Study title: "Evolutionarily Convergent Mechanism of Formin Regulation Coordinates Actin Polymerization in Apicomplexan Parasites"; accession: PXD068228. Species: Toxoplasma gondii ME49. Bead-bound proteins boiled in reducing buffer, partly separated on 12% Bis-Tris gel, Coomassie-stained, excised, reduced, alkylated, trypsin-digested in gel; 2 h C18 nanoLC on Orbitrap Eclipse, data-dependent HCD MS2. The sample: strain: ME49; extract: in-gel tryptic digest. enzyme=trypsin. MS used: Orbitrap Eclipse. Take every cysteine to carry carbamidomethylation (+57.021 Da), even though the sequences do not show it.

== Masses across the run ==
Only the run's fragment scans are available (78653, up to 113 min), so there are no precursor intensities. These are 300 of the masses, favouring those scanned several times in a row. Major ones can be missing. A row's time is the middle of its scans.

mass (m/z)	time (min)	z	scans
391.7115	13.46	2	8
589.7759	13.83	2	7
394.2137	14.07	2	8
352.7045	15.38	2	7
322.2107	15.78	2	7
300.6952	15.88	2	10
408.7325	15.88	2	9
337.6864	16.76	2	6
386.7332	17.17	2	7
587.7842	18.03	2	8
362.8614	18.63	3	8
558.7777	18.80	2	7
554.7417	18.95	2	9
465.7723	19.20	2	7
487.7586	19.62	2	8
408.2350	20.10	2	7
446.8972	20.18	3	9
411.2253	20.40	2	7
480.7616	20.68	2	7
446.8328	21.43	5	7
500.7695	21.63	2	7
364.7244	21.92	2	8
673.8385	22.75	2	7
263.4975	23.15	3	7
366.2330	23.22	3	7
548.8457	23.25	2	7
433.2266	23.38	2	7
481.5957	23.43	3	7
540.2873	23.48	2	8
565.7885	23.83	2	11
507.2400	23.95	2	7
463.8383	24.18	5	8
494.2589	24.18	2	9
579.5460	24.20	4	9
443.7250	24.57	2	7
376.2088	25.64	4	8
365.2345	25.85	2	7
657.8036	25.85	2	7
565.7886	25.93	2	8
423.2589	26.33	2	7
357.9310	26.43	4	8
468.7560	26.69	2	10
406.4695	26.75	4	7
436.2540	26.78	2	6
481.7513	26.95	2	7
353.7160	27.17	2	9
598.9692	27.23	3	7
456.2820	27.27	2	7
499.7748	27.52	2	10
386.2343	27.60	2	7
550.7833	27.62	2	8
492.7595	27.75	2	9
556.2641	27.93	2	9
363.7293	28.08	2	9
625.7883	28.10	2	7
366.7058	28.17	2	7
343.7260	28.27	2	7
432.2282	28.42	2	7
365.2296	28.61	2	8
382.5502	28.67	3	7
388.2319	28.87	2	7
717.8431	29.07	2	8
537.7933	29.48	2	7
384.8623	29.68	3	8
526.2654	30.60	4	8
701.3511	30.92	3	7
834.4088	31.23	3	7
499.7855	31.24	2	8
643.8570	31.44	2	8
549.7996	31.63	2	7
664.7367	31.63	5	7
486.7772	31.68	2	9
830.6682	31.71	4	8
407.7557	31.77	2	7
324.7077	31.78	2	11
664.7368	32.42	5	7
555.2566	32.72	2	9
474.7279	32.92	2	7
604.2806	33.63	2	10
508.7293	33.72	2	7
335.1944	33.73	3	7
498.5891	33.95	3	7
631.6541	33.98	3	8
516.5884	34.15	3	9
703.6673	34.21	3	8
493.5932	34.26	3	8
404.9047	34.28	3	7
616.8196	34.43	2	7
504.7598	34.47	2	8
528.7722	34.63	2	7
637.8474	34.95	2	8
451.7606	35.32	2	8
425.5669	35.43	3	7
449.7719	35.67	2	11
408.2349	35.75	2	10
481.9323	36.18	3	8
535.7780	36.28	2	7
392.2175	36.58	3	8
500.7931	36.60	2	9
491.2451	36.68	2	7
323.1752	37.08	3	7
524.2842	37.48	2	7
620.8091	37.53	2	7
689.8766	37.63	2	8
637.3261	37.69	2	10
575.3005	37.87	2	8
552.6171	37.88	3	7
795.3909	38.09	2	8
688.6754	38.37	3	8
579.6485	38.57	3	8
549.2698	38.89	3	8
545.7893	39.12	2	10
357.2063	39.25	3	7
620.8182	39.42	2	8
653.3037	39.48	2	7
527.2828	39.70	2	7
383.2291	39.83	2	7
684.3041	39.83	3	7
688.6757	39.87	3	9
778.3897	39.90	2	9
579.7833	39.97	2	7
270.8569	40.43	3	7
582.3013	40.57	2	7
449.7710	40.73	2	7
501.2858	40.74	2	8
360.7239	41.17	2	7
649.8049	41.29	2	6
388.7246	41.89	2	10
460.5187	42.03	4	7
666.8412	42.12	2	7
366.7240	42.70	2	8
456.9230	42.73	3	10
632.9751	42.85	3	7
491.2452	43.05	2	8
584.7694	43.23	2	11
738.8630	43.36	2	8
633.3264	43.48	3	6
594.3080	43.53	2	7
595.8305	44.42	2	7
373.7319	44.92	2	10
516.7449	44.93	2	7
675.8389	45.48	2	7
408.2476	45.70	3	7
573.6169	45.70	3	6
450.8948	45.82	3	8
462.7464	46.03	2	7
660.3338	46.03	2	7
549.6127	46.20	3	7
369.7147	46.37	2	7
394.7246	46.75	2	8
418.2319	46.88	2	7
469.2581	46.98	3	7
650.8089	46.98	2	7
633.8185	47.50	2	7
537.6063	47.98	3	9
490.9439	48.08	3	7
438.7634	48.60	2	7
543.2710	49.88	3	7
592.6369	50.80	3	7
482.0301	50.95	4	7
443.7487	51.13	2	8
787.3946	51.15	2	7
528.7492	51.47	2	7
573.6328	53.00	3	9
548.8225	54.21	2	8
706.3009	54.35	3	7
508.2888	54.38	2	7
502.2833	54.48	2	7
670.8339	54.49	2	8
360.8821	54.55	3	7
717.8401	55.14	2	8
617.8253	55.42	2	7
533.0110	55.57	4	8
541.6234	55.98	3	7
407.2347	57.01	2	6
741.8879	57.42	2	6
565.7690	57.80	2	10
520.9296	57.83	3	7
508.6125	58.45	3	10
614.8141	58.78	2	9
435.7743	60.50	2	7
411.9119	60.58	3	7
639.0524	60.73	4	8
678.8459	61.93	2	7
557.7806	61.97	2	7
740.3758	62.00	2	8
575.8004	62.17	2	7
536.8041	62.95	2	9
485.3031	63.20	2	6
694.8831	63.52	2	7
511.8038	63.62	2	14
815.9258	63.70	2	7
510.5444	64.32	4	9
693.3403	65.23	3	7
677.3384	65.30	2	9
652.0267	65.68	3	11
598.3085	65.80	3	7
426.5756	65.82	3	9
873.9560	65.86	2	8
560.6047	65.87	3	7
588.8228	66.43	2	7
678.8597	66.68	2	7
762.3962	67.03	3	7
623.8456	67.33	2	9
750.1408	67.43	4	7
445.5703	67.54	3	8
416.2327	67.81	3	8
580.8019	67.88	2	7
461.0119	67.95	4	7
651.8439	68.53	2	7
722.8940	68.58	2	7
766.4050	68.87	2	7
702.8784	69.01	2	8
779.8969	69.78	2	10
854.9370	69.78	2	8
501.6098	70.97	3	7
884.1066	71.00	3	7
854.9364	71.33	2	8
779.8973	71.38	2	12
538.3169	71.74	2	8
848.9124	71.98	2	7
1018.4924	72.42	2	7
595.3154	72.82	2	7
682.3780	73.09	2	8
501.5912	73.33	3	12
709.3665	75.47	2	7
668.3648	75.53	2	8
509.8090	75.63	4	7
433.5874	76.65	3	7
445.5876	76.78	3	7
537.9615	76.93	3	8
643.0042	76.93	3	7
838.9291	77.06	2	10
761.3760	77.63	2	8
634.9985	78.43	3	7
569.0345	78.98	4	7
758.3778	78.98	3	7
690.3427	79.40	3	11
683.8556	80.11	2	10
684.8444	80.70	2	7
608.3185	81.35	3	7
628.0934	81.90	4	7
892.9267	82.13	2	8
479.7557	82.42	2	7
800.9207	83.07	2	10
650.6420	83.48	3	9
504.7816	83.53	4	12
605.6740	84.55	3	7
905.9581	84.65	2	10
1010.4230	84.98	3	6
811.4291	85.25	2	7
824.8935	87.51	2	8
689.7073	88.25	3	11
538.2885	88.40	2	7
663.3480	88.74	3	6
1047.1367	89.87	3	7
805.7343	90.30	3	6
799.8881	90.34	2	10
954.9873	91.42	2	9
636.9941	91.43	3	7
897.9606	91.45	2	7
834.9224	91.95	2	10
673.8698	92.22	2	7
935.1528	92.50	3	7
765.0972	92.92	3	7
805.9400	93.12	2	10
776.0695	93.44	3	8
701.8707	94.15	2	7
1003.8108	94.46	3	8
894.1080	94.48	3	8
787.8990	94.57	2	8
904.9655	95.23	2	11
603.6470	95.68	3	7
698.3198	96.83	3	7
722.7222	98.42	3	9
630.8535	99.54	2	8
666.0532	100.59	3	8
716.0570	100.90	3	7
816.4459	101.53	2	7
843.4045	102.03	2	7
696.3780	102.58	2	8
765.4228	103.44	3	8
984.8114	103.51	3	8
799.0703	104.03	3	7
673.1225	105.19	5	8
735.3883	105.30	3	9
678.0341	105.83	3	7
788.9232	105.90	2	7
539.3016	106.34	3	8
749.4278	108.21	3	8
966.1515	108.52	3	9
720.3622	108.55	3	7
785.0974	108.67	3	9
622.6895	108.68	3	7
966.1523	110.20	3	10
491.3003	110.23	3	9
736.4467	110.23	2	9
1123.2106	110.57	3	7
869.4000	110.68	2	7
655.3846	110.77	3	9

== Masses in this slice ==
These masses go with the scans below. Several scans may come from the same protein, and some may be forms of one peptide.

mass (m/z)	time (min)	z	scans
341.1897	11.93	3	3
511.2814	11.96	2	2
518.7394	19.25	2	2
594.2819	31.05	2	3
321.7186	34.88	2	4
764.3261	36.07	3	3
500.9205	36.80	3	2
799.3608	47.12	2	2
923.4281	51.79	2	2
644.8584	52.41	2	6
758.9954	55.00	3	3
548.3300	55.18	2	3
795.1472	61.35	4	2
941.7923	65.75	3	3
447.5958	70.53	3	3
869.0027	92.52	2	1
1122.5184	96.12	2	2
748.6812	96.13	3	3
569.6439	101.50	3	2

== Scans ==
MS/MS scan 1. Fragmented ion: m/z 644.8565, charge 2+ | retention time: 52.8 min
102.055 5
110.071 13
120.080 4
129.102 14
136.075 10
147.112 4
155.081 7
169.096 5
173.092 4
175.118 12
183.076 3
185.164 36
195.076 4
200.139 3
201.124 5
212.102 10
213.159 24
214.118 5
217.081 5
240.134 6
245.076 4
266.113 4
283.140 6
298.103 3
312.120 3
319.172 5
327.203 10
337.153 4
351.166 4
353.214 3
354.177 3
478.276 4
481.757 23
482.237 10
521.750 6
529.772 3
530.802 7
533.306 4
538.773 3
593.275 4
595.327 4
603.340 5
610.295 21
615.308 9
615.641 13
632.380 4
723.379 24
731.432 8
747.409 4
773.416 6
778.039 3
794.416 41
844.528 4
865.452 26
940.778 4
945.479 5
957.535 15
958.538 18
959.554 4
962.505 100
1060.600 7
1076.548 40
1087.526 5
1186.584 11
First choice: LVNPAALQYGSR (confident, 99%)
Annotated peaks: y(1) = 175.118, y(3) = 319.172, y(4) = 482.237, y(5) = 610.295, y(6) = 723.379, y(7) = 794.416, y(8) = 865.452, y(9) = 962.505, y(9)^2 = 481.757, y(10) = 1076.548, y(10)^2 = 538.773, b(2) = 213.159, b(3) = 327.203, y(9)-17 = 945.479, y(10)-18^2 = 529.772, a(2) = 185.164, internal-PA = 169.096, internal-NP = 212.102, internal-VN = 214.118, internal-PAA = 240.134, internal-NPA = 283.140, internal-NPAA = 354.177, imm(Y) = 136.075

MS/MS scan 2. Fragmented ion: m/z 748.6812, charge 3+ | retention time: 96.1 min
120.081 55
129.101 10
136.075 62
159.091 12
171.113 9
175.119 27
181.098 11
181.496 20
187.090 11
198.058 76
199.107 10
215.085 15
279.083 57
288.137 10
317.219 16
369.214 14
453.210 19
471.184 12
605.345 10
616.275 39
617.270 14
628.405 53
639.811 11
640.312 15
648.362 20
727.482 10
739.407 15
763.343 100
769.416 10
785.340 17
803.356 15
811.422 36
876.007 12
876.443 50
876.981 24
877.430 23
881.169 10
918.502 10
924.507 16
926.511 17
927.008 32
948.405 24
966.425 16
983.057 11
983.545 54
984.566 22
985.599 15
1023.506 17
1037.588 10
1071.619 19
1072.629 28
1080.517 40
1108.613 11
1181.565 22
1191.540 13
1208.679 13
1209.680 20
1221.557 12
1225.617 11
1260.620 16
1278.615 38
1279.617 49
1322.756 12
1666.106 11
First choice: AGTDGSAGSVYPTGFIFYYDR (fairly confident, 90%)
Annotated peaks: y(1) = 175.119, y(3) = 453.210, y(4) = 616.275, y(5) = 763.343, y(7) = 1023.506, y(8) = 1080.517, y(9) = 1181.565, y(10) = 1278.615, y(10)^2 = 639.811, b(10) = 803.356, b(11) = 966.425, b(14) = 1221.557, y(10)-18 = 1260.620, b(6)-18 = 471.184, b(10)-18 = 785.340, b(11)-18 = 948.405, imm(F) = 120.081, imm(Y) = 136.075, y(10)^2 M+1 = 640.312, y(10) M+1 = 1279.617

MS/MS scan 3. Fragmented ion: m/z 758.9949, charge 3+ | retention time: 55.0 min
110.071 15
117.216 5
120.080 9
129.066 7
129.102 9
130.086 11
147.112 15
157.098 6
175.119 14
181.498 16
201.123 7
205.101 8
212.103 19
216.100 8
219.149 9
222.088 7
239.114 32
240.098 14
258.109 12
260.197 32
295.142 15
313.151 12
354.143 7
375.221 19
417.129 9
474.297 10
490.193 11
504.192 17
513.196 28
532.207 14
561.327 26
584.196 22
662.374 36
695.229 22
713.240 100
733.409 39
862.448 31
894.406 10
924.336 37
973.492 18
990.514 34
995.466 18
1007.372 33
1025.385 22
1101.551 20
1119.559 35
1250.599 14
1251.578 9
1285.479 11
First choice: THDDDEPNTMEQEATSVDLK (confident, 99%)
Annotated peaks: y(1) = 147.112, y(2) = 260.197, y(3) = 375.221, y(4) = 474.297, y(5) = 561.327, y(6) = 662.374, y(7) = 733.409, y(8) = 862.448, y(9) = 990.514, y(10) = 1119.559, y(11) = 1250.599, b(2) = 239.114, b(3) = 354.143, b(5) = 584.196, b(6) = 713.240, b(8) = 924.336, b(9) = 1025.385, b(9)^2 = 513.196, b(11) = 1285.479, y(1)-18 = 129.102, y(1)-17 = 130.086, y(9)-17 = 973.492, y(10)-18 = 1101.551, b(6)-18 = 695.229, b(9)-18 = 1007.372, b(9)-18^2 = 504.192, internal-PN = 212.103, internal-NT = 216.100, internal-EQ-18 = 240.098, internal-EQ = 258.109, internal-PNT-18 = 295.142, internal-PNT = 313.151, imm(H) = 110.071

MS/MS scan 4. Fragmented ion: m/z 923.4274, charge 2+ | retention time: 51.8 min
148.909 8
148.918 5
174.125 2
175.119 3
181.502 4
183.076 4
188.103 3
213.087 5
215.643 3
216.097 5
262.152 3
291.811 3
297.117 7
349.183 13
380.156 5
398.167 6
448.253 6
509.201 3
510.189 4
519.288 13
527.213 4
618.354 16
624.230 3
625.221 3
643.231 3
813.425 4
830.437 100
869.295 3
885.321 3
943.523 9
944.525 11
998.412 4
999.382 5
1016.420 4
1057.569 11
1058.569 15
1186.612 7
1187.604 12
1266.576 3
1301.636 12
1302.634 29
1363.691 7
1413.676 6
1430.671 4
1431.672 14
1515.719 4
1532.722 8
First choice: EANTEDENIPDVAVSSR (confident, 99%)
Annotated peaks: y(1) = 175.119, y(2) = 262.152, y(3) = 349.183, y(4) = 448.253, y(5) = 519.288, y(6) = 618.354, y(8) = 830.437, y(9) = 943.523, y(10) = 1057.569, y(11) = 1186.612, y(12) = 1301.636, y(13) = 1430.671, b(9) = 1016.420, y(8)-17 = 813.425, y(13)-17 = 1413.676, b(2)-18 = 183.076, b(3)-18 = 297.117, b(4)-18 = 398.167, b(5)-18 = 527.213, b(6)-17 = 643.231, b(8)-18 = 885.321, b(9)-18 = 998.412, b(9)-17 = 999.382, internal-NT-28 = 188.103, internal-PD = 213.087, internal-NT = 216.097, y(9) M+1 = 944.525

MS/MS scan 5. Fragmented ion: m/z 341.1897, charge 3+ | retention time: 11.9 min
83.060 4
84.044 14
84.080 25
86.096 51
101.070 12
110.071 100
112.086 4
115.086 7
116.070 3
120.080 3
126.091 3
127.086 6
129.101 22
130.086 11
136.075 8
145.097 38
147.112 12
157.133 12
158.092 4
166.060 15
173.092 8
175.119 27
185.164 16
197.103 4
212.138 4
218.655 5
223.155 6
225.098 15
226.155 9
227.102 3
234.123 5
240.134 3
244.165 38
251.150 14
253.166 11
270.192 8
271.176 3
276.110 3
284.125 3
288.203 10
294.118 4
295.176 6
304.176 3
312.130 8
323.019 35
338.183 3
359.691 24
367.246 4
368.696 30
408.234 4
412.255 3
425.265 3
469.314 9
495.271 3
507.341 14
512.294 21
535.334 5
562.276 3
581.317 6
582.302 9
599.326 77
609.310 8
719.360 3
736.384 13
First choice: TAIHSSHLR (confident, 99%)
Annotated peaks: y(1) = 175.119, y(2) = 288.203, y(3) = 425.265, y(4) = 512.294, y(5) = 599.326, y(6) = 736.384, y(6)^2 = 368.696, b(2) = 173.092, y(1)-17 = 158.092, y(2)-18 = 270.192, y(2)-17 = 271.176, y(3)-17 = 408.234, y(4)-17 = 495.271, y(5)-18 = 581.317, y(5)-17 = 582.302, y(6)-17 = 719.360, y(6)-18^2 = 359.691, a(2) = 145.097, internal-HS-28 = 197.103, internal-IH-28 = 223.155, internal-HS = 225.098, internal-IH = 251.150, internal-HSS-18 = 294.118, internal-HSS = 312.130, internal-IHS = 338.183, imm(L/I) = 86.096, imm(H) = 110.071, imm(R-17) = 112.086

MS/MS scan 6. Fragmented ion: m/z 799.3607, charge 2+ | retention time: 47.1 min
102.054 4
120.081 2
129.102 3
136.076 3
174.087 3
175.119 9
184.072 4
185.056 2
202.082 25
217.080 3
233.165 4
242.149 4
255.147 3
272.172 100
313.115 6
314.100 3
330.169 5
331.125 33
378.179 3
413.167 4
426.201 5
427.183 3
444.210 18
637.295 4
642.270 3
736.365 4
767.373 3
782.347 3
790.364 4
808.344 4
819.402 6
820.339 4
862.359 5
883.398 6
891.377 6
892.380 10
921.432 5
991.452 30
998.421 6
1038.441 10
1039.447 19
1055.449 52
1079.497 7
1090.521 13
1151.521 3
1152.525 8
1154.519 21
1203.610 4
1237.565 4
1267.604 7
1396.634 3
First choice: NSELVGDM(+15.99)VYSDPR (confident, 99%)
Annotated peaks: y(1) = 175.119, y(2) = 272.172, y(5) = 637.295, y(6) = 736.365, y(7) = 883.398, y(8) = 998.421, y(9) = 1055.449, y(10) = 1154.519, y(11) = 1267.604, y(12) = 1396.634, b(2) = 202.082, b(3) = 331.125, b(4) = 444.210, b(8) = 862.359, y(2)-17 = 255.147, y(7)-64 = 819.402, y(9)-64 = 991.452, y(10)-64 = 1090.521, b(2)-18 = 184.072, b(2)-17 = 185.056, b(3)-18 = 313.115, b(3)-17 = 314.100, b(4)-18 = 426.201, b(4)-17 = 427.183, a(2) = 174.087, parent-18^2 = 790.364, internal-SE = 217.080, imm(E) = 102.054, imm(Y) = 136.076

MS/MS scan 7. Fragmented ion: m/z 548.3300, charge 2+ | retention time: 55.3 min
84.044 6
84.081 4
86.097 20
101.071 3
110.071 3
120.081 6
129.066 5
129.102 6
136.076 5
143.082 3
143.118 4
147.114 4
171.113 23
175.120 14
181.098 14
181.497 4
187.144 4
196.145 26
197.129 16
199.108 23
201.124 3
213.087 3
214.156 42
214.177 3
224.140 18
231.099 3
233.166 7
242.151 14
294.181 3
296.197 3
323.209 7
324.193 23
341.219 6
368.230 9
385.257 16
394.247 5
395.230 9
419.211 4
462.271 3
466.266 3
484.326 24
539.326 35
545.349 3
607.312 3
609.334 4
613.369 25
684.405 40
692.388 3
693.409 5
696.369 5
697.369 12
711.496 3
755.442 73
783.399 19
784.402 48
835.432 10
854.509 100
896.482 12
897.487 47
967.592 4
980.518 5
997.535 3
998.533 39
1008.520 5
First choice: QIVAAEVPLR (confident, 99%)
Annotated peaks: y(1) = 175.120, y(3) = 385.257, y(4) = 484.326, y(5) = 613.369, y(6) = 684.405, y(7) = 755.442, y(8) = 854.509, y(9) = 967.592, b(2) = 242.151, b(3) = 341.219, y(3)-17 = 368.230, b(2)-18 = 224.140, b(3)-18 = 323.209, b(3)-17 = 324.193, b(4)-18 = 394.247, b(4)-17 = 395.230, b(5)-17 = 466.266, a(1) = 101.071, a(2) = 214.156, parent-18^2 = 539.326, internal-AA = 143.082, internal-VA-28 = 143.118, internal-VA = 171.113, internal-VP = 197.129, imm(E-18) = 84.044, imm(L/I) = 86.097

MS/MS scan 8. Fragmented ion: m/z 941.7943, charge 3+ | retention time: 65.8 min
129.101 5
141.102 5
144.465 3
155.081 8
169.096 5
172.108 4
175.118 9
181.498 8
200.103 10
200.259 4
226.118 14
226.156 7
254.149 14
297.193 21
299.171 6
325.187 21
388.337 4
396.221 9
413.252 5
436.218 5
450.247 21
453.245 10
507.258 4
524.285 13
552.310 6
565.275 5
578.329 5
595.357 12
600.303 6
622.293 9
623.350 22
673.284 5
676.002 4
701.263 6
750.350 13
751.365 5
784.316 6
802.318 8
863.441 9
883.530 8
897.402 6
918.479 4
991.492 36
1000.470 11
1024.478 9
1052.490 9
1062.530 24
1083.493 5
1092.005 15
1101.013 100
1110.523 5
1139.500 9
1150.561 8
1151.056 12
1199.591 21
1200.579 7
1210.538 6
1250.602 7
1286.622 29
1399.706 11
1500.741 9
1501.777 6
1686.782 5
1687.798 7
First choice: APGVAQVPGSGSEGETISHAGALQGDFQR (confident, 99%)
Annotated peaks: y(1) = 175.118, y(3) = 450.247, y(4) = 565.275, y(5) = 622.293, y(6) = 750.350, y(7) = 863.441, y(9) = 991.492, y(10) = 1062.530, y(11) = 1199.591, y(11)^2 = 600.303, y(12) = 1286.622, y(13) = 1399.706, y(14) = 1500.741, y(21)^2 = 1052.490, y(22)^2 = 1101.013, y(23)^2 = 1150.561, b(2) = 169.096, b(3) = 226.118, b(4) = 325.187, b(5) = 396.221, b(6) = 524.285, b(7) = 623.350, y(22)-18^2 = 1092.005, b(6)-17 = 507.258, a(2) = 141.102, a(4) = 297.193, a(7) = 595.357, internal-PG = 155.081, internal-AQ-28 = 172.108, internal-AQ = 200.103, internal-PGV = 254.149, internal-VAQ = 299.171, internal-PGVAQ = 453.245, internal-PGVAQV = 552.310, y(23)^2 M+1 = 1151.056

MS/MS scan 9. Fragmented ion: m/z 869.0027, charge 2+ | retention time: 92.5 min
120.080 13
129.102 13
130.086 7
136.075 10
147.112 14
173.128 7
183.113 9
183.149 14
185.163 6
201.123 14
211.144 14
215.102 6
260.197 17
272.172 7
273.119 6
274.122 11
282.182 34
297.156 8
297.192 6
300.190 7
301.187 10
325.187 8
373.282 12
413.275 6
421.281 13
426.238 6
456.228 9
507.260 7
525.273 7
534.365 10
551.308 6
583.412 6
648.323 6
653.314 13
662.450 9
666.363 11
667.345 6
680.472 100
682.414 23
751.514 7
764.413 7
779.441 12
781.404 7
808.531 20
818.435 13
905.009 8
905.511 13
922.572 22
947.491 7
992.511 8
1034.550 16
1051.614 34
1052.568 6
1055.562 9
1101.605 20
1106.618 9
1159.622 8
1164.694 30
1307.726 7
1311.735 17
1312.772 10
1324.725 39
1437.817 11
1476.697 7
First choice: VTVLCLENGAPPILIK (confident, 99%)
Annotated peaks: y(1) = 147.112, y(2) = 260.197, y(3) = 373.282, y(5) = 583.412, y(6) = 680.472, y(7) = 751.514, y(8) = 808.531, y(9) = 922.572, y(10) = 1051.614, y(11) = 1164.694, y(12) = 1324.725, y(13) = 1437.817, b(2) = 201.123, b(3) = 300.190, b(4) = 413.275, y(1)-18 = 129.102, y(1)-17 = 130.086, b(2)-18 = 183.113, b(3)-18 = 282.182, a(2) = 173.128, internal-PI-28 = 183.149, internal-PI = 211.144, internal-LC = 274.122, internal-PPIL = 421.281, internal-PPILI = 534.365

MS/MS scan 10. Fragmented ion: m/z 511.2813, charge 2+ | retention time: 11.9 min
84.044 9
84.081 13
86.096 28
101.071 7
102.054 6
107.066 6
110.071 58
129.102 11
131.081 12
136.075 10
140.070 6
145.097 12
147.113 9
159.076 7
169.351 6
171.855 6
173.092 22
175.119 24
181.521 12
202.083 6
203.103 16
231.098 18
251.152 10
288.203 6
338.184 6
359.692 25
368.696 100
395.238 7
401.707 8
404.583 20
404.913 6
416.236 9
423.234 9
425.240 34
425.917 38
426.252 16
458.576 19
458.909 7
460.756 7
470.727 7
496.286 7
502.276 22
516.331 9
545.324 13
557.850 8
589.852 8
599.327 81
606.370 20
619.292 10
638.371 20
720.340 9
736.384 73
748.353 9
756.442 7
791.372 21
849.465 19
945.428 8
The same neutral mass as scan 5, at another charge and at about the same time. The peaks in common include that scan's b(2), y(1), y(2), y(5), y(6) and y(6)^2.
First choice: TAIHSSHLR (confident, 99%)
Annotated peaks: y(1) = 175.119, y(2) = 288.203, y(5) = 599.327, y(6) = 736.384, y(6)^2 = 368.696, y(7) = 849.465, y(7)^2 = 425.240, y(8)^2 = 460.756, b(2) = 173.092, b(4) = 423.234, y(6)-18^2 = 359.692, y(7)-18^2 = 416.236, a(2) = 145.097, a(4) = 395.238, parent-18^2 = 502.276, internal-IH = 251.152, internal-IHS = 338.184, imm(L/I) = 86.096, imm(H) = 110.071

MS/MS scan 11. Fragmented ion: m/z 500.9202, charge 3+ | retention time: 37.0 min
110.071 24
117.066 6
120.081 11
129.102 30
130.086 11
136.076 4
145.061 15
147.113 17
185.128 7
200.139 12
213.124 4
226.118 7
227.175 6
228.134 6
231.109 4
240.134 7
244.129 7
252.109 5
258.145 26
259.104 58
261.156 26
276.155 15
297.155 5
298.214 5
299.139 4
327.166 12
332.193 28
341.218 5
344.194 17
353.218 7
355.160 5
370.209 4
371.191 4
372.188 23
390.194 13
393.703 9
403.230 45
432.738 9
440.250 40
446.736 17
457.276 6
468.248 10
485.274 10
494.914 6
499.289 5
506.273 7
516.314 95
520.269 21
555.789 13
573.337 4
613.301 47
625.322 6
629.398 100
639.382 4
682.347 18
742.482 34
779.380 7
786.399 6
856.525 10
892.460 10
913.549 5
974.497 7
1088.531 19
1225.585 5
First choice: HNLREELFADEK (confident, 99%)
Annotated peaks: y(1) = 147.113, y(2) = 276.155, y(10)^2 = 625.322, y(11)^2 = 682.347, b(2) = 252.109, b(6) = 779.380, b(6)^2 = 390.194, b(7) = 892.460, b(7)^2 = 446.736, b(8)^2 = 520.269, b(9)^2 = 555.789, b(10) = 1225.585, b(10)^2 = 613.301, y(1)-18 = 129.102, y(1)-17 = 130.086, y(2)-18 = 258.145, parent-18^3 = 494.914, imm(H) = 110.071, imm(F) = 120.081
Probably co-isolated: SGNLLLAANK, 2+, precursor 500.79. Ions: b(2) = 145.061, b(3) = 259.104, y(2) = 261.156, y(3) = 332.193, b(4) = 372.188, y(4) = 403.230, b(5) = 485.274, y(5) = 516.314, y(6) = 629.398, y(7) = 742.482, y(8) = 856.525, y(9) = 913.549

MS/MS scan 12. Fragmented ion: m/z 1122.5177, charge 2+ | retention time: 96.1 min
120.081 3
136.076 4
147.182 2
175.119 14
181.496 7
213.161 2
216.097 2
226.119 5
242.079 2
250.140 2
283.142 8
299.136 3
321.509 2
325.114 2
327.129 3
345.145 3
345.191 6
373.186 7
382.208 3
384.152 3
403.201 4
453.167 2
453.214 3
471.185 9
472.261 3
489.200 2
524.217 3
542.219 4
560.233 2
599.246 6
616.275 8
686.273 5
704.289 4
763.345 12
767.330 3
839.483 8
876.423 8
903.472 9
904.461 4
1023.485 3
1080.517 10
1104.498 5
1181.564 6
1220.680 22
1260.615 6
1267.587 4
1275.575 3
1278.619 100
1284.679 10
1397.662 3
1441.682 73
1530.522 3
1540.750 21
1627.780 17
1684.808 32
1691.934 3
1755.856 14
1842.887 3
Same neutral mass as scan 2, at another charge and at about the same time. Recurring here: that scan's y(1), y(3), y(4), y(5), y(7), y(8), y(9) and y(10).
First choice: AGTDGSAGSVYPTGFIFYYDR (confident, 99%)
Annotated peaks: y(1) = 175.119, y(3) = 453.214, y(4) = 616.275, y(5) = 763.345, y(6) = 876.423, y(7) = 1023.485, y(8) = 1080.517, y(9) = 1181.564, y(10) = 1278.619, y(11) = 1441.682, y(12) = 1540.750, y(13) = 1627.780, y(14) = 1684.808, y(15) = 1755.856, y(16) = 1842.887, b(4) = 345.145, b(6) = 489.200, b(7) = 560.233, b(9) = 704.289, y(10)-18 = 1260.615, b(4)-18 = 327.129, b(5)-18 = 384.152, b(6)-18 = 471.185, b(7)-18 = 542.219, b(8)-18 = 599.246, b(9)-18 = 686.273, internal-GSA = 216.097, internal-PTGF = 403.201, imm(F) = 120.081, imm(Y) = 136.076

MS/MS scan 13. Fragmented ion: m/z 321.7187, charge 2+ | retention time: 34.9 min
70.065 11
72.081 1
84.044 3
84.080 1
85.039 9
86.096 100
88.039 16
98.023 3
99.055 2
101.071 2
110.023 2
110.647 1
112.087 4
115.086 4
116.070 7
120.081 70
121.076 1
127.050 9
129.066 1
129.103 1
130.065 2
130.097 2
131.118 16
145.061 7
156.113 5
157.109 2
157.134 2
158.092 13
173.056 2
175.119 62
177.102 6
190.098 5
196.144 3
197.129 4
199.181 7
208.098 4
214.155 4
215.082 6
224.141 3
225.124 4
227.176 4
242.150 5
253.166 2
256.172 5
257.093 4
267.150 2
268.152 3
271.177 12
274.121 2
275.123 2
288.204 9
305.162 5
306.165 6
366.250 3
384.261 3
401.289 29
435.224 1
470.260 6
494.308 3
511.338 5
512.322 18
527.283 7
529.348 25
First choice: unknown

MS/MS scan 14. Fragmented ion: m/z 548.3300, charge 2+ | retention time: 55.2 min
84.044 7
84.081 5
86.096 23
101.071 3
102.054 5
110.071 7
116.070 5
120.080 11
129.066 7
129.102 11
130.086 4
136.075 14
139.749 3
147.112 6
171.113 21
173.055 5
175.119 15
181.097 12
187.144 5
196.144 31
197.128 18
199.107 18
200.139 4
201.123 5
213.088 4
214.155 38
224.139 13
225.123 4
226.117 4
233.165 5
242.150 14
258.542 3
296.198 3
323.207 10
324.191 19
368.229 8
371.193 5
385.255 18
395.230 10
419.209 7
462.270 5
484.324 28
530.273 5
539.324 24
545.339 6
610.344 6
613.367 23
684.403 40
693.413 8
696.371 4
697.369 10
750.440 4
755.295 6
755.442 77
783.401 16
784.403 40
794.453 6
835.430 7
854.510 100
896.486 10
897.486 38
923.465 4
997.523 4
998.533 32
Same precursor as scan 7 and at about the same time. Recurring here: that scan's b(2), y(1), y(3), y(4), y(5), y(6), y(7) and y(8).
First choice: QIVAAEVPLR (confident, 99%)
Annotated peaks: y(1) = 175.119, y(3) = 385.255, y(4) = 484.324, y(5) = 613.367, y(6) = 684.403, y(7) = 755.442, y(8) = 854.510, b(2) = 242.150, y(3)-17 = 368.229, b(2)-18 = 224.139, b(2)-17 = 225.123, b(3)-18 = 323.207, b(3)-17 = 324.191, b(4)-17 = 395.230, a(1) = 101.071, a(2) = 214.155, parent-18^2 = 539.324, internal-VA = 171.113, internal-VP = 197.128, internal-VAAE = 371.193, imm(E-18) = 84.044, imm(L/I) = 86.096, imm(E) = 102.054

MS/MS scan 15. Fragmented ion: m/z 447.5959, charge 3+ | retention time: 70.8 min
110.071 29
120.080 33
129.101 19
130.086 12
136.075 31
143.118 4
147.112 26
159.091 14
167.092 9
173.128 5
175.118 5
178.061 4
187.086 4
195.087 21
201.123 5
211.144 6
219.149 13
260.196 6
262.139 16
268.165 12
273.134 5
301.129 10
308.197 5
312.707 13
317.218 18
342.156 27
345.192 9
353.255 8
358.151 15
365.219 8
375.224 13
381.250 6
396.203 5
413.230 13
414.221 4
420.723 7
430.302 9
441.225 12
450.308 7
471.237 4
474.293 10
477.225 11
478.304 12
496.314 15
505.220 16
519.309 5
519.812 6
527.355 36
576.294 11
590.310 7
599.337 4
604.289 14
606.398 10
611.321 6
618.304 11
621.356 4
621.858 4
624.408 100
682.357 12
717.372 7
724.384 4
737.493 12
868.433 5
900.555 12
First choice: VFGHYIPPLGLK (confident, 99%)
Annotated peaks: y(1) = 147.112, y(2) = 260.196, y(3) = 317.218, y(4) = 430.302, y(5) = 527.355, y(6) = 624.408, y(6)^2 = 312.707, y(7) = 737.493, y(8) = 900.555, y(9)^2 = 519.309, y(11)^2 = 621.356, b(4) = 441.225, b(5) = 604.289, b(6) = 717.372, y(1)-18 = 129.101, y(1)-17 = 130.086, a(2) = 219.149, a(4) = 413.230, a(5) = 576.294, internal-GH-28 = 167.092, internal-GH = 195.087, internal-IP = 211.144, internal-PLG = 268.165, internal-HY-28 = 273.134, internal-HY = 301.129, internal-IPP = 308.197, internal-FGH = 342.156, internal-GHY = 358.151, internal-PPLG = 365.219, internal-PLGL = 381.250, internal-GHYI = 471.237, internal-PPLGL = 478.304, internal-FGHY = 505.220, imm(H) = 110.071, imm(F) = 120.080, imm(Y) = 136.075, y(9)^2 M+1 = 519.812, y(11)^2 M+1 = 621.858

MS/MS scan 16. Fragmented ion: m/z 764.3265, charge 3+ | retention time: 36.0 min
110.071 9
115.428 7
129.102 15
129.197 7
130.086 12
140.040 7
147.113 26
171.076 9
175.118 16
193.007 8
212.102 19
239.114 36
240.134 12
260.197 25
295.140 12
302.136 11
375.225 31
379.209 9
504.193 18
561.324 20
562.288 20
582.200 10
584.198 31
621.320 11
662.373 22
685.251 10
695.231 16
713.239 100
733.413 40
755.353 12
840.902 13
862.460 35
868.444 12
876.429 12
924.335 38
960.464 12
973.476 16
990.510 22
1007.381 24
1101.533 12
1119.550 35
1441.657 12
Against scan 3, this peptide measures about 15.99 Da heavier. Recurring here: scan 3's y(2), y(3), y(5), y(6), y(7), y(8), y(9) and y(10).
First choice: THDDDEPNTM(+15.99)EQEATSVDLK (confident, 99%)
Annotated peaks: y(1) = 147.113, y(2) = 260.197, y(3) = 375.225, y(5) = 561.324, y(6) = 662.373, y(7) = 733.413, y(8) = 862.460, y(9) = 990.510, y(10) = 1119.550, b(2) = 239.114, b(5) = 584.198, b(6) = 713.239, b(8) = 924.335, y(1)-18 = 129.102, y(1)-17 = 130.086, y(9)-17 = 973.476, y(10)-18 = 1101.533, b(6)-18 = 695.231, b(9)-18 = 1007.381, b(9)-18^2 = 504.193, internal-PN = 212.102, internal-EAT = 302.136, imm(H) = 110.071

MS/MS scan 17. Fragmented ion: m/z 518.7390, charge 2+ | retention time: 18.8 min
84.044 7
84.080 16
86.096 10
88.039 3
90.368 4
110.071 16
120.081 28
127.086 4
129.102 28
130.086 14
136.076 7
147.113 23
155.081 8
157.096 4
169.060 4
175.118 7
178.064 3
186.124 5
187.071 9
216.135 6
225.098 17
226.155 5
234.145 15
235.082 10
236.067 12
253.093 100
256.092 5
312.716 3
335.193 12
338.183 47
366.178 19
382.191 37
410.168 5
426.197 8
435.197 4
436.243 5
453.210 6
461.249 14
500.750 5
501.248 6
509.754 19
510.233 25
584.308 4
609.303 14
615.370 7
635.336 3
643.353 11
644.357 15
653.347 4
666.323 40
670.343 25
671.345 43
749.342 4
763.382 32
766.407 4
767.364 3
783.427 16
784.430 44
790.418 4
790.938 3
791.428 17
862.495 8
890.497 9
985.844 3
First choice: EGSPGVGDYR (confident, 99%)
Annotated peaks: y(1) = 175.118, y(2) = 338.183, y(3) = 453.210, y(4) = 510.233, y(5) = 609.303, y(6) = 666.323, y(7) = 763.382, y(7)^2 = 382.191, b(2) = 187.071, y(3)-18 = 435.197, b(2)-18 = 169.060, b(3)-18 = 256.092, b(5)-18 = 410.168, internal-PGVGD = 426.197, imm(E-18) = 84.044, imm(D) = 88.039, imm(Y) = 136.076
Probably co-isolated: DHISFTTSK, 2+, precursor 518.26. Ions: y(1) = 147.113, y(2) = 234.145, b(2) = 253.093, y(3) = 335.193, b(3) = 366.178, y(4) = 436.243, y(6) = 670.343, y(7) = 783.427

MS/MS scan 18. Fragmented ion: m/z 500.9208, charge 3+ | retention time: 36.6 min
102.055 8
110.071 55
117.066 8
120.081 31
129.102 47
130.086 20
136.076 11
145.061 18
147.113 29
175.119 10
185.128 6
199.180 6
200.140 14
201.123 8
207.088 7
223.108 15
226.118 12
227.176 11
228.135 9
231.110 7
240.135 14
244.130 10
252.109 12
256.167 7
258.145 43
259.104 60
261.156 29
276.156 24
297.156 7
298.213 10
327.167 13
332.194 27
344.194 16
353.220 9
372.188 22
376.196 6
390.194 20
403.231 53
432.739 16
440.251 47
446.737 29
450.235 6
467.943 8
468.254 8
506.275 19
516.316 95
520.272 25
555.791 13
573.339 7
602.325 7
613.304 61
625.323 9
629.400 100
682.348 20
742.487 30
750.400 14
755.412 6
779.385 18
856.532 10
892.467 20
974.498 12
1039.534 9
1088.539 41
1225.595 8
Same precursor as scan 11 and at about the same time. Shared peaks include scan 11's b(8)^2, b(9)^2, b(10), b(10)^2, y(1), y(2), y(10)^2 and y(11)^2.
First choice: HNLREELFADEK (confident, 99%)
Annotated peaks: y(1) = 147.113, y(2) = 276.156, y(10)^2 = 625.323, y(11)^2 = 682.348, b(2) = 252.109, b(6) = 779.385, b(6)^2 = 390.194, b(7) = 892.467, b(7)^2 = 446.737, b(8) = 1039.534, b(8)^2 = 520.272, b(9)^2 = 555.791, b(10) = 1225.595, b(10)^2 = 613.304, y(1)-18 = 129.102, y(1)-17 = 130.086, y(2)-18 = 258.145, imm(E) = 102.055, imm(H) = 110.071, imm(F) = 120.081
Probably co-isolated: SGNLLLAANK, 2+, precursor 500.79. Ions: b(2) = 145.061, b(3) = 259.104, y(2) = 261.156, y(3) = 332.194, b(4) = 372.188, y(4) = 403.231, y(5) = 516.316, y(6) = 629.400, y(7) = 742.487, y(8) = 856.532

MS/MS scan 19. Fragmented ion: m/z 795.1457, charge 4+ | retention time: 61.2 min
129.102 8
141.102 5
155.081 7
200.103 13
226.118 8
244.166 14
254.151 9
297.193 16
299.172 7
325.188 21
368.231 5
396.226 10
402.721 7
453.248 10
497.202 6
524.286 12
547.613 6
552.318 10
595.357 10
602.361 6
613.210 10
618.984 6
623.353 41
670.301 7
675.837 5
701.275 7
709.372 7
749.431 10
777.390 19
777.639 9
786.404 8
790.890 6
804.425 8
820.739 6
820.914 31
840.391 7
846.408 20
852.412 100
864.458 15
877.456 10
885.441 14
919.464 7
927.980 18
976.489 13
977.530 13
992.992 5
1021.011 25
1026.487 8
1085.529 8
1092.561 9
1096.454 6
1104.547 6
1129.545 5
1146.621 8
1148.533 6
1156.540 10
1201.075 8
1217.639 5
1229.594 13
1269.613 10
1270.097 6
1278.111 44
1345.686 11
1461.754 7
Compared with scan 8, the neutral mass is about 354.19 Da heavier. The peaks in common include scan 8's b(3), b(4), b(5), b(6) and b(7). Shifted by that mass: that scan's y(4) to 919.464 (y(7) here), y(5) to 976.489 (y(8) here), y(6) to 1104.547 (y(9) here), y(7) to 1217.639 (y(10) here), y(9) to 1345.686 (y(12) here).
First choice: APGVAQVPGSGSEGETISHAGALQGDFQREPK (confident, 99%)
Annotated peaks: y(2) = 244.166, y(6)^2 = 402.721, y(7) = 919.464, y(8) = 976.489, y(9) = 1104.547, y(10) = 1217.639, y(12) = 1345.686, y(14)^2 = 777.390, y(15)^2 = 820.914, y(15)^3 = 547.613, y(16)^2 = 877.456, y(17)^2 = 927.980, y(17)^3 = 618.984, y(19)^2 = 1021.011, y(20)^2 = 1085.529, y(23)^2 = 1201.075, y(24)^2 = 1229.594, y(25)^2 = 1278.111, y(25)^3 = 852.412, y(26)^3 = 885.441, b(3) = 226.118, b(4) = 325.188, b(5) = 396.226, b(6) = 524.286, b(7) = 623.353, b(10) = 864.458, y(1)-18 = 129.102, y(25)-17^2 = 1269.613, a(2) = 141.102, a(4) = 297.193, a(5) = 368.231, a(7) = 595.357, parent-17^4 = 790.890, internal-PG = 155.081, internal-AQ = 200.103, internal-PGV = 254.151, internal-VAQ = 299.172, internal-PGVAQ = 453.248, internal-PGVAQV = 552.318

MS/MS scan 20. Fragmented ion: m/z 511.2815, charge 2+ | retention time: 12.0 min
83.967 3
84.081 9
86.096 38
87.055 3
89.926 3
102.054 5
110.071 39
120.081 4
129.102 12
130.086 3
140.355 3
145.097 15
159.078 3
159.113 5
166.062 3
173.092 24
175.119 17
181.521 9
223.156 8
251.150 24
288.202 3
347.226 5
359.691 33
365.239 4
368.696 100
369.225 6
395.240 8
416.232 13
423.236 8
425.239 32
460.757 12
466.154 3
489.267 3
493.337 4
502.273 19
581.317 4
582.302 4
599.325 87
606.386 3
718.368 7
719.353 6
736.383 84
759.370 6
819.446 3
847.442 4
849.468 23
Same precursor as scan 10 and at about the same time. The peaks in common include scan 10's y(1), y(2), y(5), y(6), y(6)^2, y(7), y(7)^2 and y(8)^2.
First choice: TAIHSSHLR (confident, 99%)
Annotated peaks: y(1) = 175.119, y(2) = 288.202, y(5) = 599.325, y(6) = 736.383, y(6)^2 = 368.696, y(7) = 849.468, y(7)^2 = 425.239, y(8)^2 = 460.757, b(2) = 173.092, b(4) = 423.236, b(8) = 847.442, y(5)-18 = 581.317, y(5)-17 = 582.302, y(6)-18 = 718.368, y(6)-17 = 719.353, y(6)-18^2 = 359.691, y(7)-18^2 = 416.232, a(2) = 145.097, a(4) = 395.240, a(8) = 819.446, parent-18^2 = 502.273, internal-IH-28 = 223.156, internal-IH = 251.150, imm(L/I) = 86.096, imm(H) = 110.071

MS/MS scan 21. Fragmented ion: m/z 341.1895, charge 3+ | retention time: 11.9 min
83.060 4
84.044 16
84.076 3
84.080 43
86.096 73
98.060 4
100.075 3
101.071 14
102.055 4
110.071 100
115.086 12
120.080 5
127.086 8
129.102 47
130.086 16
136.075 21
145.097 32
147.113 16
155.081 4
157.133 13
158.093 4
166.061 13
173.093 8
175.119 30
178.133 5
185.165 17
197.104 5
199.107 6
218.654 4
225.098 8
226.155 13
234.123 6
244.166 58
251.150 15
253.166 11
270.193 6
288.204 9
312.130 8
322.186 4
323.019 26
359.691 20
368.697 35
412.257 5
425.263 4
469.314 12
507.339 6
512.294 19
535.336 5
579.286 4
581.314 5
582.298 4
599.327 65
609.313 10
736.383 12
Same precursor as scan 5 and at about the same time. The peaks in common include that scan's b(2), y(1), y(2), y(3), y(4), y(5), y(6) and y(6)^2.
First choice: TAIHSSHLR (confident, 99%)
Annotated peaks: y(1) = 175.119, y(2) = 288.204, y(3) = 425.263, y(4) = 512.294, y(5) = 599.327, y(6) = 736.383, y(6)^2 = 368.697, b(2) = 173.093, y(1)-17 = 158.093, y(2)-18 = 270.193, y(5)-18 = 581.314, y(5)-17 = 582.298, y(6)-18^2 = 359.691, b(2)-18 = 155.081, b(6)-18 = 579.286, a(2) = 145.097, internal-HS-28 = 197.104, internal-HS = 225.098, internal-IH = 251.150, internal-HSS = 312.130, internal-AIH = 322.186, imm(L/I) = 86.096, imm(H) = 110.071

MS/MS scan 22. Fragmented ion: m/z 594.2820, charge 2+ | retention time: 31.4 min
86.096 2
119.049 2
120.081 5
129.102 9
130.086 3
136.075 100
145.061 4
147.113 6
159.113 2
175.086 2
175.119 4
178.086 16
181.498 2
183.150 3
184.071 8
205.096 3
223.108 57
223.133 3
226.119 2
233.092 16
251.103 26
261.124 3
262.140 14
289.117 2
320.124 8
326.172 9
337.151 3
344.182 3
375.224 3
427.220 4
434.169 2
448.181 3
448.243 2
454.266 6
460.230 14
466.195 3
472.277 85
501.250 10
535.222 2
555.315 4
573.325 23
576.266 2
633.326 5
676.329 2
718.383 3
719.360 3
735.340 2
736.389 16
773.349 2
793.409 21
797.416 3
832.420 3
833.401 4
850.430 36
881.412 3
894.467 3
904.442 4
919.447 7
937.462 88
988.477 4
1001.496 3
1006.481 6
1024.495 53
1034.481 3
First choice: YSSGGYTPLDK (confident, 99%)
Annotated peaks: y(1) = 147.113, y(2) = 262.140, y(3) = 375.224, y(4) = 472.277, y(5) = 573.325, y(6) = 736.389, y(7) = 793.409, y(8) = 850.430, y(9) = 937.462, y(10) = 1024.495, b(2) = 251.103, y(1)-18 = 129.102, y(1)-17 = 130.086, y(4)-18 = 454.266, y(5)-18 = 555.315, y(6)-18 = 718.383, y(6)-17 = 719.360, y(8)-18 = 832.420, y(8)-17 = 833.401, y(9)-18 = 919.447, y(9)-18^2 = 460.230, y(10)-18 = 1006.481, b(2)-18 = 233.092, b(3)-18 = 320.124, b(5)-18 = 434.169, a(2) = 223.108, internal-SG = 145.061, internal-SSGG = 289.117, internal-PLD = 326.172, internal-TPLD = 427.220, imm(L/I) = 86.096, imm(Y) = 136.075

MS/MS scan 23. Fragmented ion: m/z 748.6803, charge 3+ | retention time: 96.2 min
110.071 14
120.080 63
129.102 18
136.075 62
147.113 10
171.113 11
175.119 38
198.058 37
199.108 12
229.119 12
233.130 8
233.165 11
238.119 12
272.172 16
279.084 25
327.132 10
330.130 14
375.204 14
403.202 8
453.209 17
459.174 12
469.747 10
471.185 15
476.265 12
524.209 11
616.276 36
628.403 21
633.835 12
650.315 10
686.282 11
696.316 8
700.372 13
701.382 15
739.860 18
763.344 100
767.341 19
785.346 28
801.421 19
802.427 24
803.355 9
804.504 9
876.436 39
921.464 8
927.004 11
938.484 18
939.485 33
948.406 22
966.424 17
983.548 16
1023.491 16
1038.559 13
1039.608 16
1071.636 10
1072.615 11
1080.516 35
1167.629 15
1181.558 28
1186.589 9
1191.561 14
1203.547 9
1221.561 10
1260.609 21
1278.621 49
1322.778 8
The same neutral mass as scan 12, in a different charge state and at about the same time. Recurring here: that scan's y(3), y(4), y(5), y(6), y(7), y(8), y(9) and y(10).
First choice: AGTDGSAGSVYPTGFIFYYDR (confident, 99%)
Annotated peaks: y(1) = 175.119, y(3) = 453.209, y(4) = 616.276, y(5) = 763.344, y(6) = 876.436, y(7) = 1023.491, y(8) = 1080.516, y(9) = 1181.558, y(10) = 1278.621, b(10) = 803.355, b(11) = 966.424, b(14) = 1221.561, y(10)-18 = 1260.609, b(4)-18 = 327.132, b(6)-18 = 471.185, b(9)-18 = 686.282, b(10)-18 = 785.346, b(11)-18 = 948.406, b(14)-18 = 1203.547, internal-PT-28 = 171.113, internal-PT = 199.108, internal-PTGF = 403.202, imm(F) = 120.080, imm(Y) = 136.075

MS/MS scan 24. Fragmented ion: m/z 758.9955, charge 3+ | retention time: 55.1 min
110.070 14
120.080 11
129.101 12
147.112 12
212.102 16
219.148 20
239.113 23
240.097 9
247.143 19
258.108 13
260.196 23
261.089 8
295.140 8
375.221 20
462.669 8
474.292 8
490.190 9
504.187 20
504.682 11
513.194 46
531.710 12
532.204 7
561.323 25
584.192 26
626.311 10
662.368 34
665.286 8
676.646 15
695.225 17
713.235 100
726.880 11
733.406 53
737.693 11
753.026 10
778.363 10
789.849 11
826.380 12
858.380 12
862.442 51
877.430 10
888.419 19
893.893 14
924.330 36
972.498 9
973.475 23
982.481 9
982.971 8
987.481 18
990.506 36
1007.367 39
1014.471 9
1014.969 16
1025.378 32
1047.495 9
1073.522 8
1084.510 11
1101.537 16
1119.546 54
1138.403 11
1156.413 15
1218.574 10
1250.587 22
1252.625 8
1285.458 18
The same precursor as scan 3 and at about the same time. The peaks in common include scan 3's y(4), y(5), y(6), y(7), y(8), y(9), y(10) and y(11).
First choice: THDDDEPNTMEQEATSVDLK (confident, 99%)
Annotated peaks: y(1) = 147.112, y(2) = 260.196, y(3) = 375.221, y(4) = 474.292, y(5) = 561.323, y(6) = 662.368, y(7) = 733.406, y(8) = 862.442, y(9) = 990.506, y(10) = 1119.546, y(11) = 1250.587, b(2) = 239.113, b(5) = 584.192, b(6) = 713.235, b(8) = 924.330, b(8)^2 = 462.669, b(9) = 1025.378, b(9)^2 = 513.194, b(10) = 1156.413, b(11) = 1285.458, y(1)-18 = 129.101, y(9)-18 = 972.498, y(9)-17 = 973.475, y(10)-18 = 1101.537, b(6)-18 = 695.225, b(9)-18 = 1007.367, b(9)-18^2 = 504.187, b(9)-17^2 = 504.682, b(10)-18 = 1138.403, internal-PN = 212.102, internal-EQ-18 = 240.097, internal-EQ = 258.108, internal-ME = 261.089, imm(H) = 110.070

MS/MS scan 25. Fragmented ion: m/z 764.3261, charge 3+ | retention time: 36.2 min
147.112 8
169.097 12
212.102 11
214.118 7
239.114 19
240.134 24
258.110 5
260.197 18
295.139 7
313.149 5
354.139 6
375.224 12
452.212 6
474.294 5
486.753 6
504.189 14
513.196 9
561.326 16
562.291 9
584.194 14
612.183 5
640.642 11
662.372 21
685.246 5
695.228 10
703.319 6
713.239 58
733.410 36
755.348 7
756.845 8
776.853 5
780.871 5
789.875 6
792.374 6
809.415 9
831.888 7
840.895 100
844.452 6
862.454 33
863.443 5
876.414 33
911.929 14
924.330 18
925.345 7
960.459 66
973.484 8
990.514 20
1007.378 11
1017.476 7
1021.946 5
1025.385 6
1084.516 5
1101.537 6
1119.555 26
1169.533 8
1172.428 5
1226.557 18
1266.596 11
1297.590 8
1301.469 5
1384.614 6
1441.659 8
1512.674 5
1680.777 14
Same precursor as scan 16 and at about the same time. Recurring here: scan 16's y(2), y(3), y(5), y(6), y(7), y(8), y(9) and y(10).
First choice: THDDDEPNTM(+15.99)EQEATSVDLK (confident, 99%)
Annotated peaks: y(1) = 147.112, y(2) = 260.197, y(3) = 375.224, y(4) = 474.294, y(5) = 561.326, y(6) = 662.372, y(7) = 733.410, y(8) = 862.454, y(9) = 990.514, y(10) = 1119.555, y(11) = 1266.596, y(14)^2 = 789.875, b(2) = 239.114, b(3) = 354.139, b(5) = 584.194, b(6) = 713.239, b(8) = 924.330, b(9) = 1025.385, b(9)^2 = 513.196, b(10) = 1172.428, b(11) = 1301.469, y(8)-18 = 844.452, y(9)-17 = 973.484, y(9)-18^2 = 486.753, y(10)-18 = 1101.537, y(14)-18^2 = 780.871, b(6)-18 = 695.228, b(9)-18 = 1007.378, b(9)-18^2 = 504.189, a(6) = 685.246, internal-PN = 212.102, internal-EQ = 258.110, internal-PNT-18 = 295.139, internal-PNT = 313.149

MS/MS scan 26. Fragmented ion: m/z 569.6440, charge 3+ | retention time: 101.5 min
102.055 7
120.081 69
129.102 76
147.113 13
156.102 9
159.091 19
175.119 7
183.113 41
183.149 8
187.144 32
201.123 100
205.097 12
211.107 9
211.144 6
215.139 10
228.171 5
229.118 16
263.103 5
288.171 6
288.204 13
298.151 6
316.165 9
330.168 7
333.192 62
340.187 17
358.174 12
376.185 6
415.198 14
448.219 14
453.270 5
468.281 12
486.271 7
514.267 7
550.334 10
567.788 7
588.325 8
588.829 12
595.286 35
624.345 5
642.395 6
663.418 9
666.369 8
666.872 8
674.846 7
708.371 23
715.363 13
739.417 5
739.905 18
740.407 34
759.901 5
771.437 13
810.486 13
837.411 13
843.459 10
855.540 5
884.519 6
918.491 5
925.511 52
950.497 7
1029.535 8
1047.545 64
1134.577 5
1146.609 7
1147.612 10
First choice: EVFGVKPLEIFDWK (confident, 99%)
Annotated peaks: y(1) = 147.113, y(2) = 333.192, y(3) = 448.219, y(4) = 595.286, y(5) = 708.371, y(6) = 837.411, y(7) = 950.497, y(8) = 1047.545, y(9)^2 = 588.325, y(11)^2 = 666.369, y(12)^2 = 739.905, b(2) = 229.118, b(3) = 376.185, y(1)-18 = 129.102, y(2)-17 = 316.165, y(8)-18 = 1029.535, b(2)-18 = 211.107, b(3)-18 = 358.174, b(4)-18 = 415.198, b(5)-18 = 514.267, b(7)-18 = 739.417, a(1) = 102.055, a(2) = 201.123, internal-PL-28 = 183.149, internal-FG = 205.097, internal-PL = 211.144, internal-VK = 228.171, internal-FD = 263.103, internal-PLE = 340.187, internal-PLEI = 453.270, internal-KPLE = 468.281, internal-PLEIFD = 715.363, imm(F) = 120.081, imm(W) = 159.091, y(11)^2 M+1 = 666.872

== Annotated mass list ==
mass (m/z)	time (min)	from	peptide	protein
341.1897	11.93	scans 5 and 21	TAIHSSHLR	Transmembrane protein (S8GT06)
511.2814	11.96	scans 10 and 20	TAIHSSHLR	Transmembrane protein (S8GT06)
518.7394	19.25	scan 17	EGSPGVGDYR	Transmembrane protein (S8GT06)
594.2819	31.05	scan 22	YSSGGYTPLDK	CDP-alcohol phosphatidyltransferase superfamily protein (S8GM12)
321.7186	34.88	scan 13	unknown	-
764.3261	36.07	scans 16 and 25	THDDDEPNTM(+15.99)EQEATSVDLK	Transmembrane protein (S8GT06)
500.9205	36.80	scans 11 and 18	HNLREELFADEK	Transmembrane protein (S8GT06)
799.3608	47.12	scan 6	NSELVGDM(+15.99)VYSDPR	Transmembrane protein (S8GT06)
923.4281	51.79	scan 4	EANTEDENIPDVAVSSR	CDP-alcohol phosphatidyltransferase superfamily protein (S8GM12)
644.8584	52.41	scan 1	LVNPAALQYGSR	Transmembrane protein (S8GT06)
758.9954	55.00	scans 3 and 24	THDDDEPNTMEQEATSVDLK	Transmembrane protein (S8GT06)
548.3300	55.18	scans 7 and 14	QIVAAEVPLR	Transmembrane protein (S8GT06)
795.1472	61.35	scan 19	APGVAQVPGSGSEGETISHAGALQGDFQREPK	Transmembrane protein (S8GT06)
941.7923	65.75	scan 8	APGVAQVPGSGSEGETISHAGALQGDFQR	Transmembrane protein (S8GT06)
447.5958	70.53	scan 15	VFGHYIPPLGLK	CDP-alcohol phosphatidyltransferase superfamily protein (S8GM12)
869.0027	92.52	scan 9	VTVLCLENGAPPILIK	Transmembrane protein (S8GT06)
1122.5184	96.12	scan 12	AGTDGSAGSVYPTGFIFYYDR	Transmembrane protein (S8GT06)
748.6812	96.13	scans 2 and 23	AGTDGSAGSVYPTGFIFYYDR	Transmembrane protein (S8GT06)
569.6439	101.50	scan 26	EVFGVKPLEIFDWK	Transmembrane protein (S8GT06)

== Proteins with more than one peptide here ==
- Scans 1, 2, 3, 5, 6, 7, 8, 9, 10, 11, 12, 14, 16, 17, 18, 19, 20, 21, 23, 24, 25 and 26: 12 peptides of Transmembrane protein (TGME49_254470, S8GT06). These scans cover residues 147-156, 266-279, 369-392, 428-459, 557-592, 639-650 and 683-724 of its 732 residues.
- Scans 4, 15 and 22: 3 peptides of CDP-alcohol phosphatidyltransferase superfamily protein (TGME49_261760, S8GM12). These scans cover residues 2-13, 20-30 and 426-442 of its 449 residues.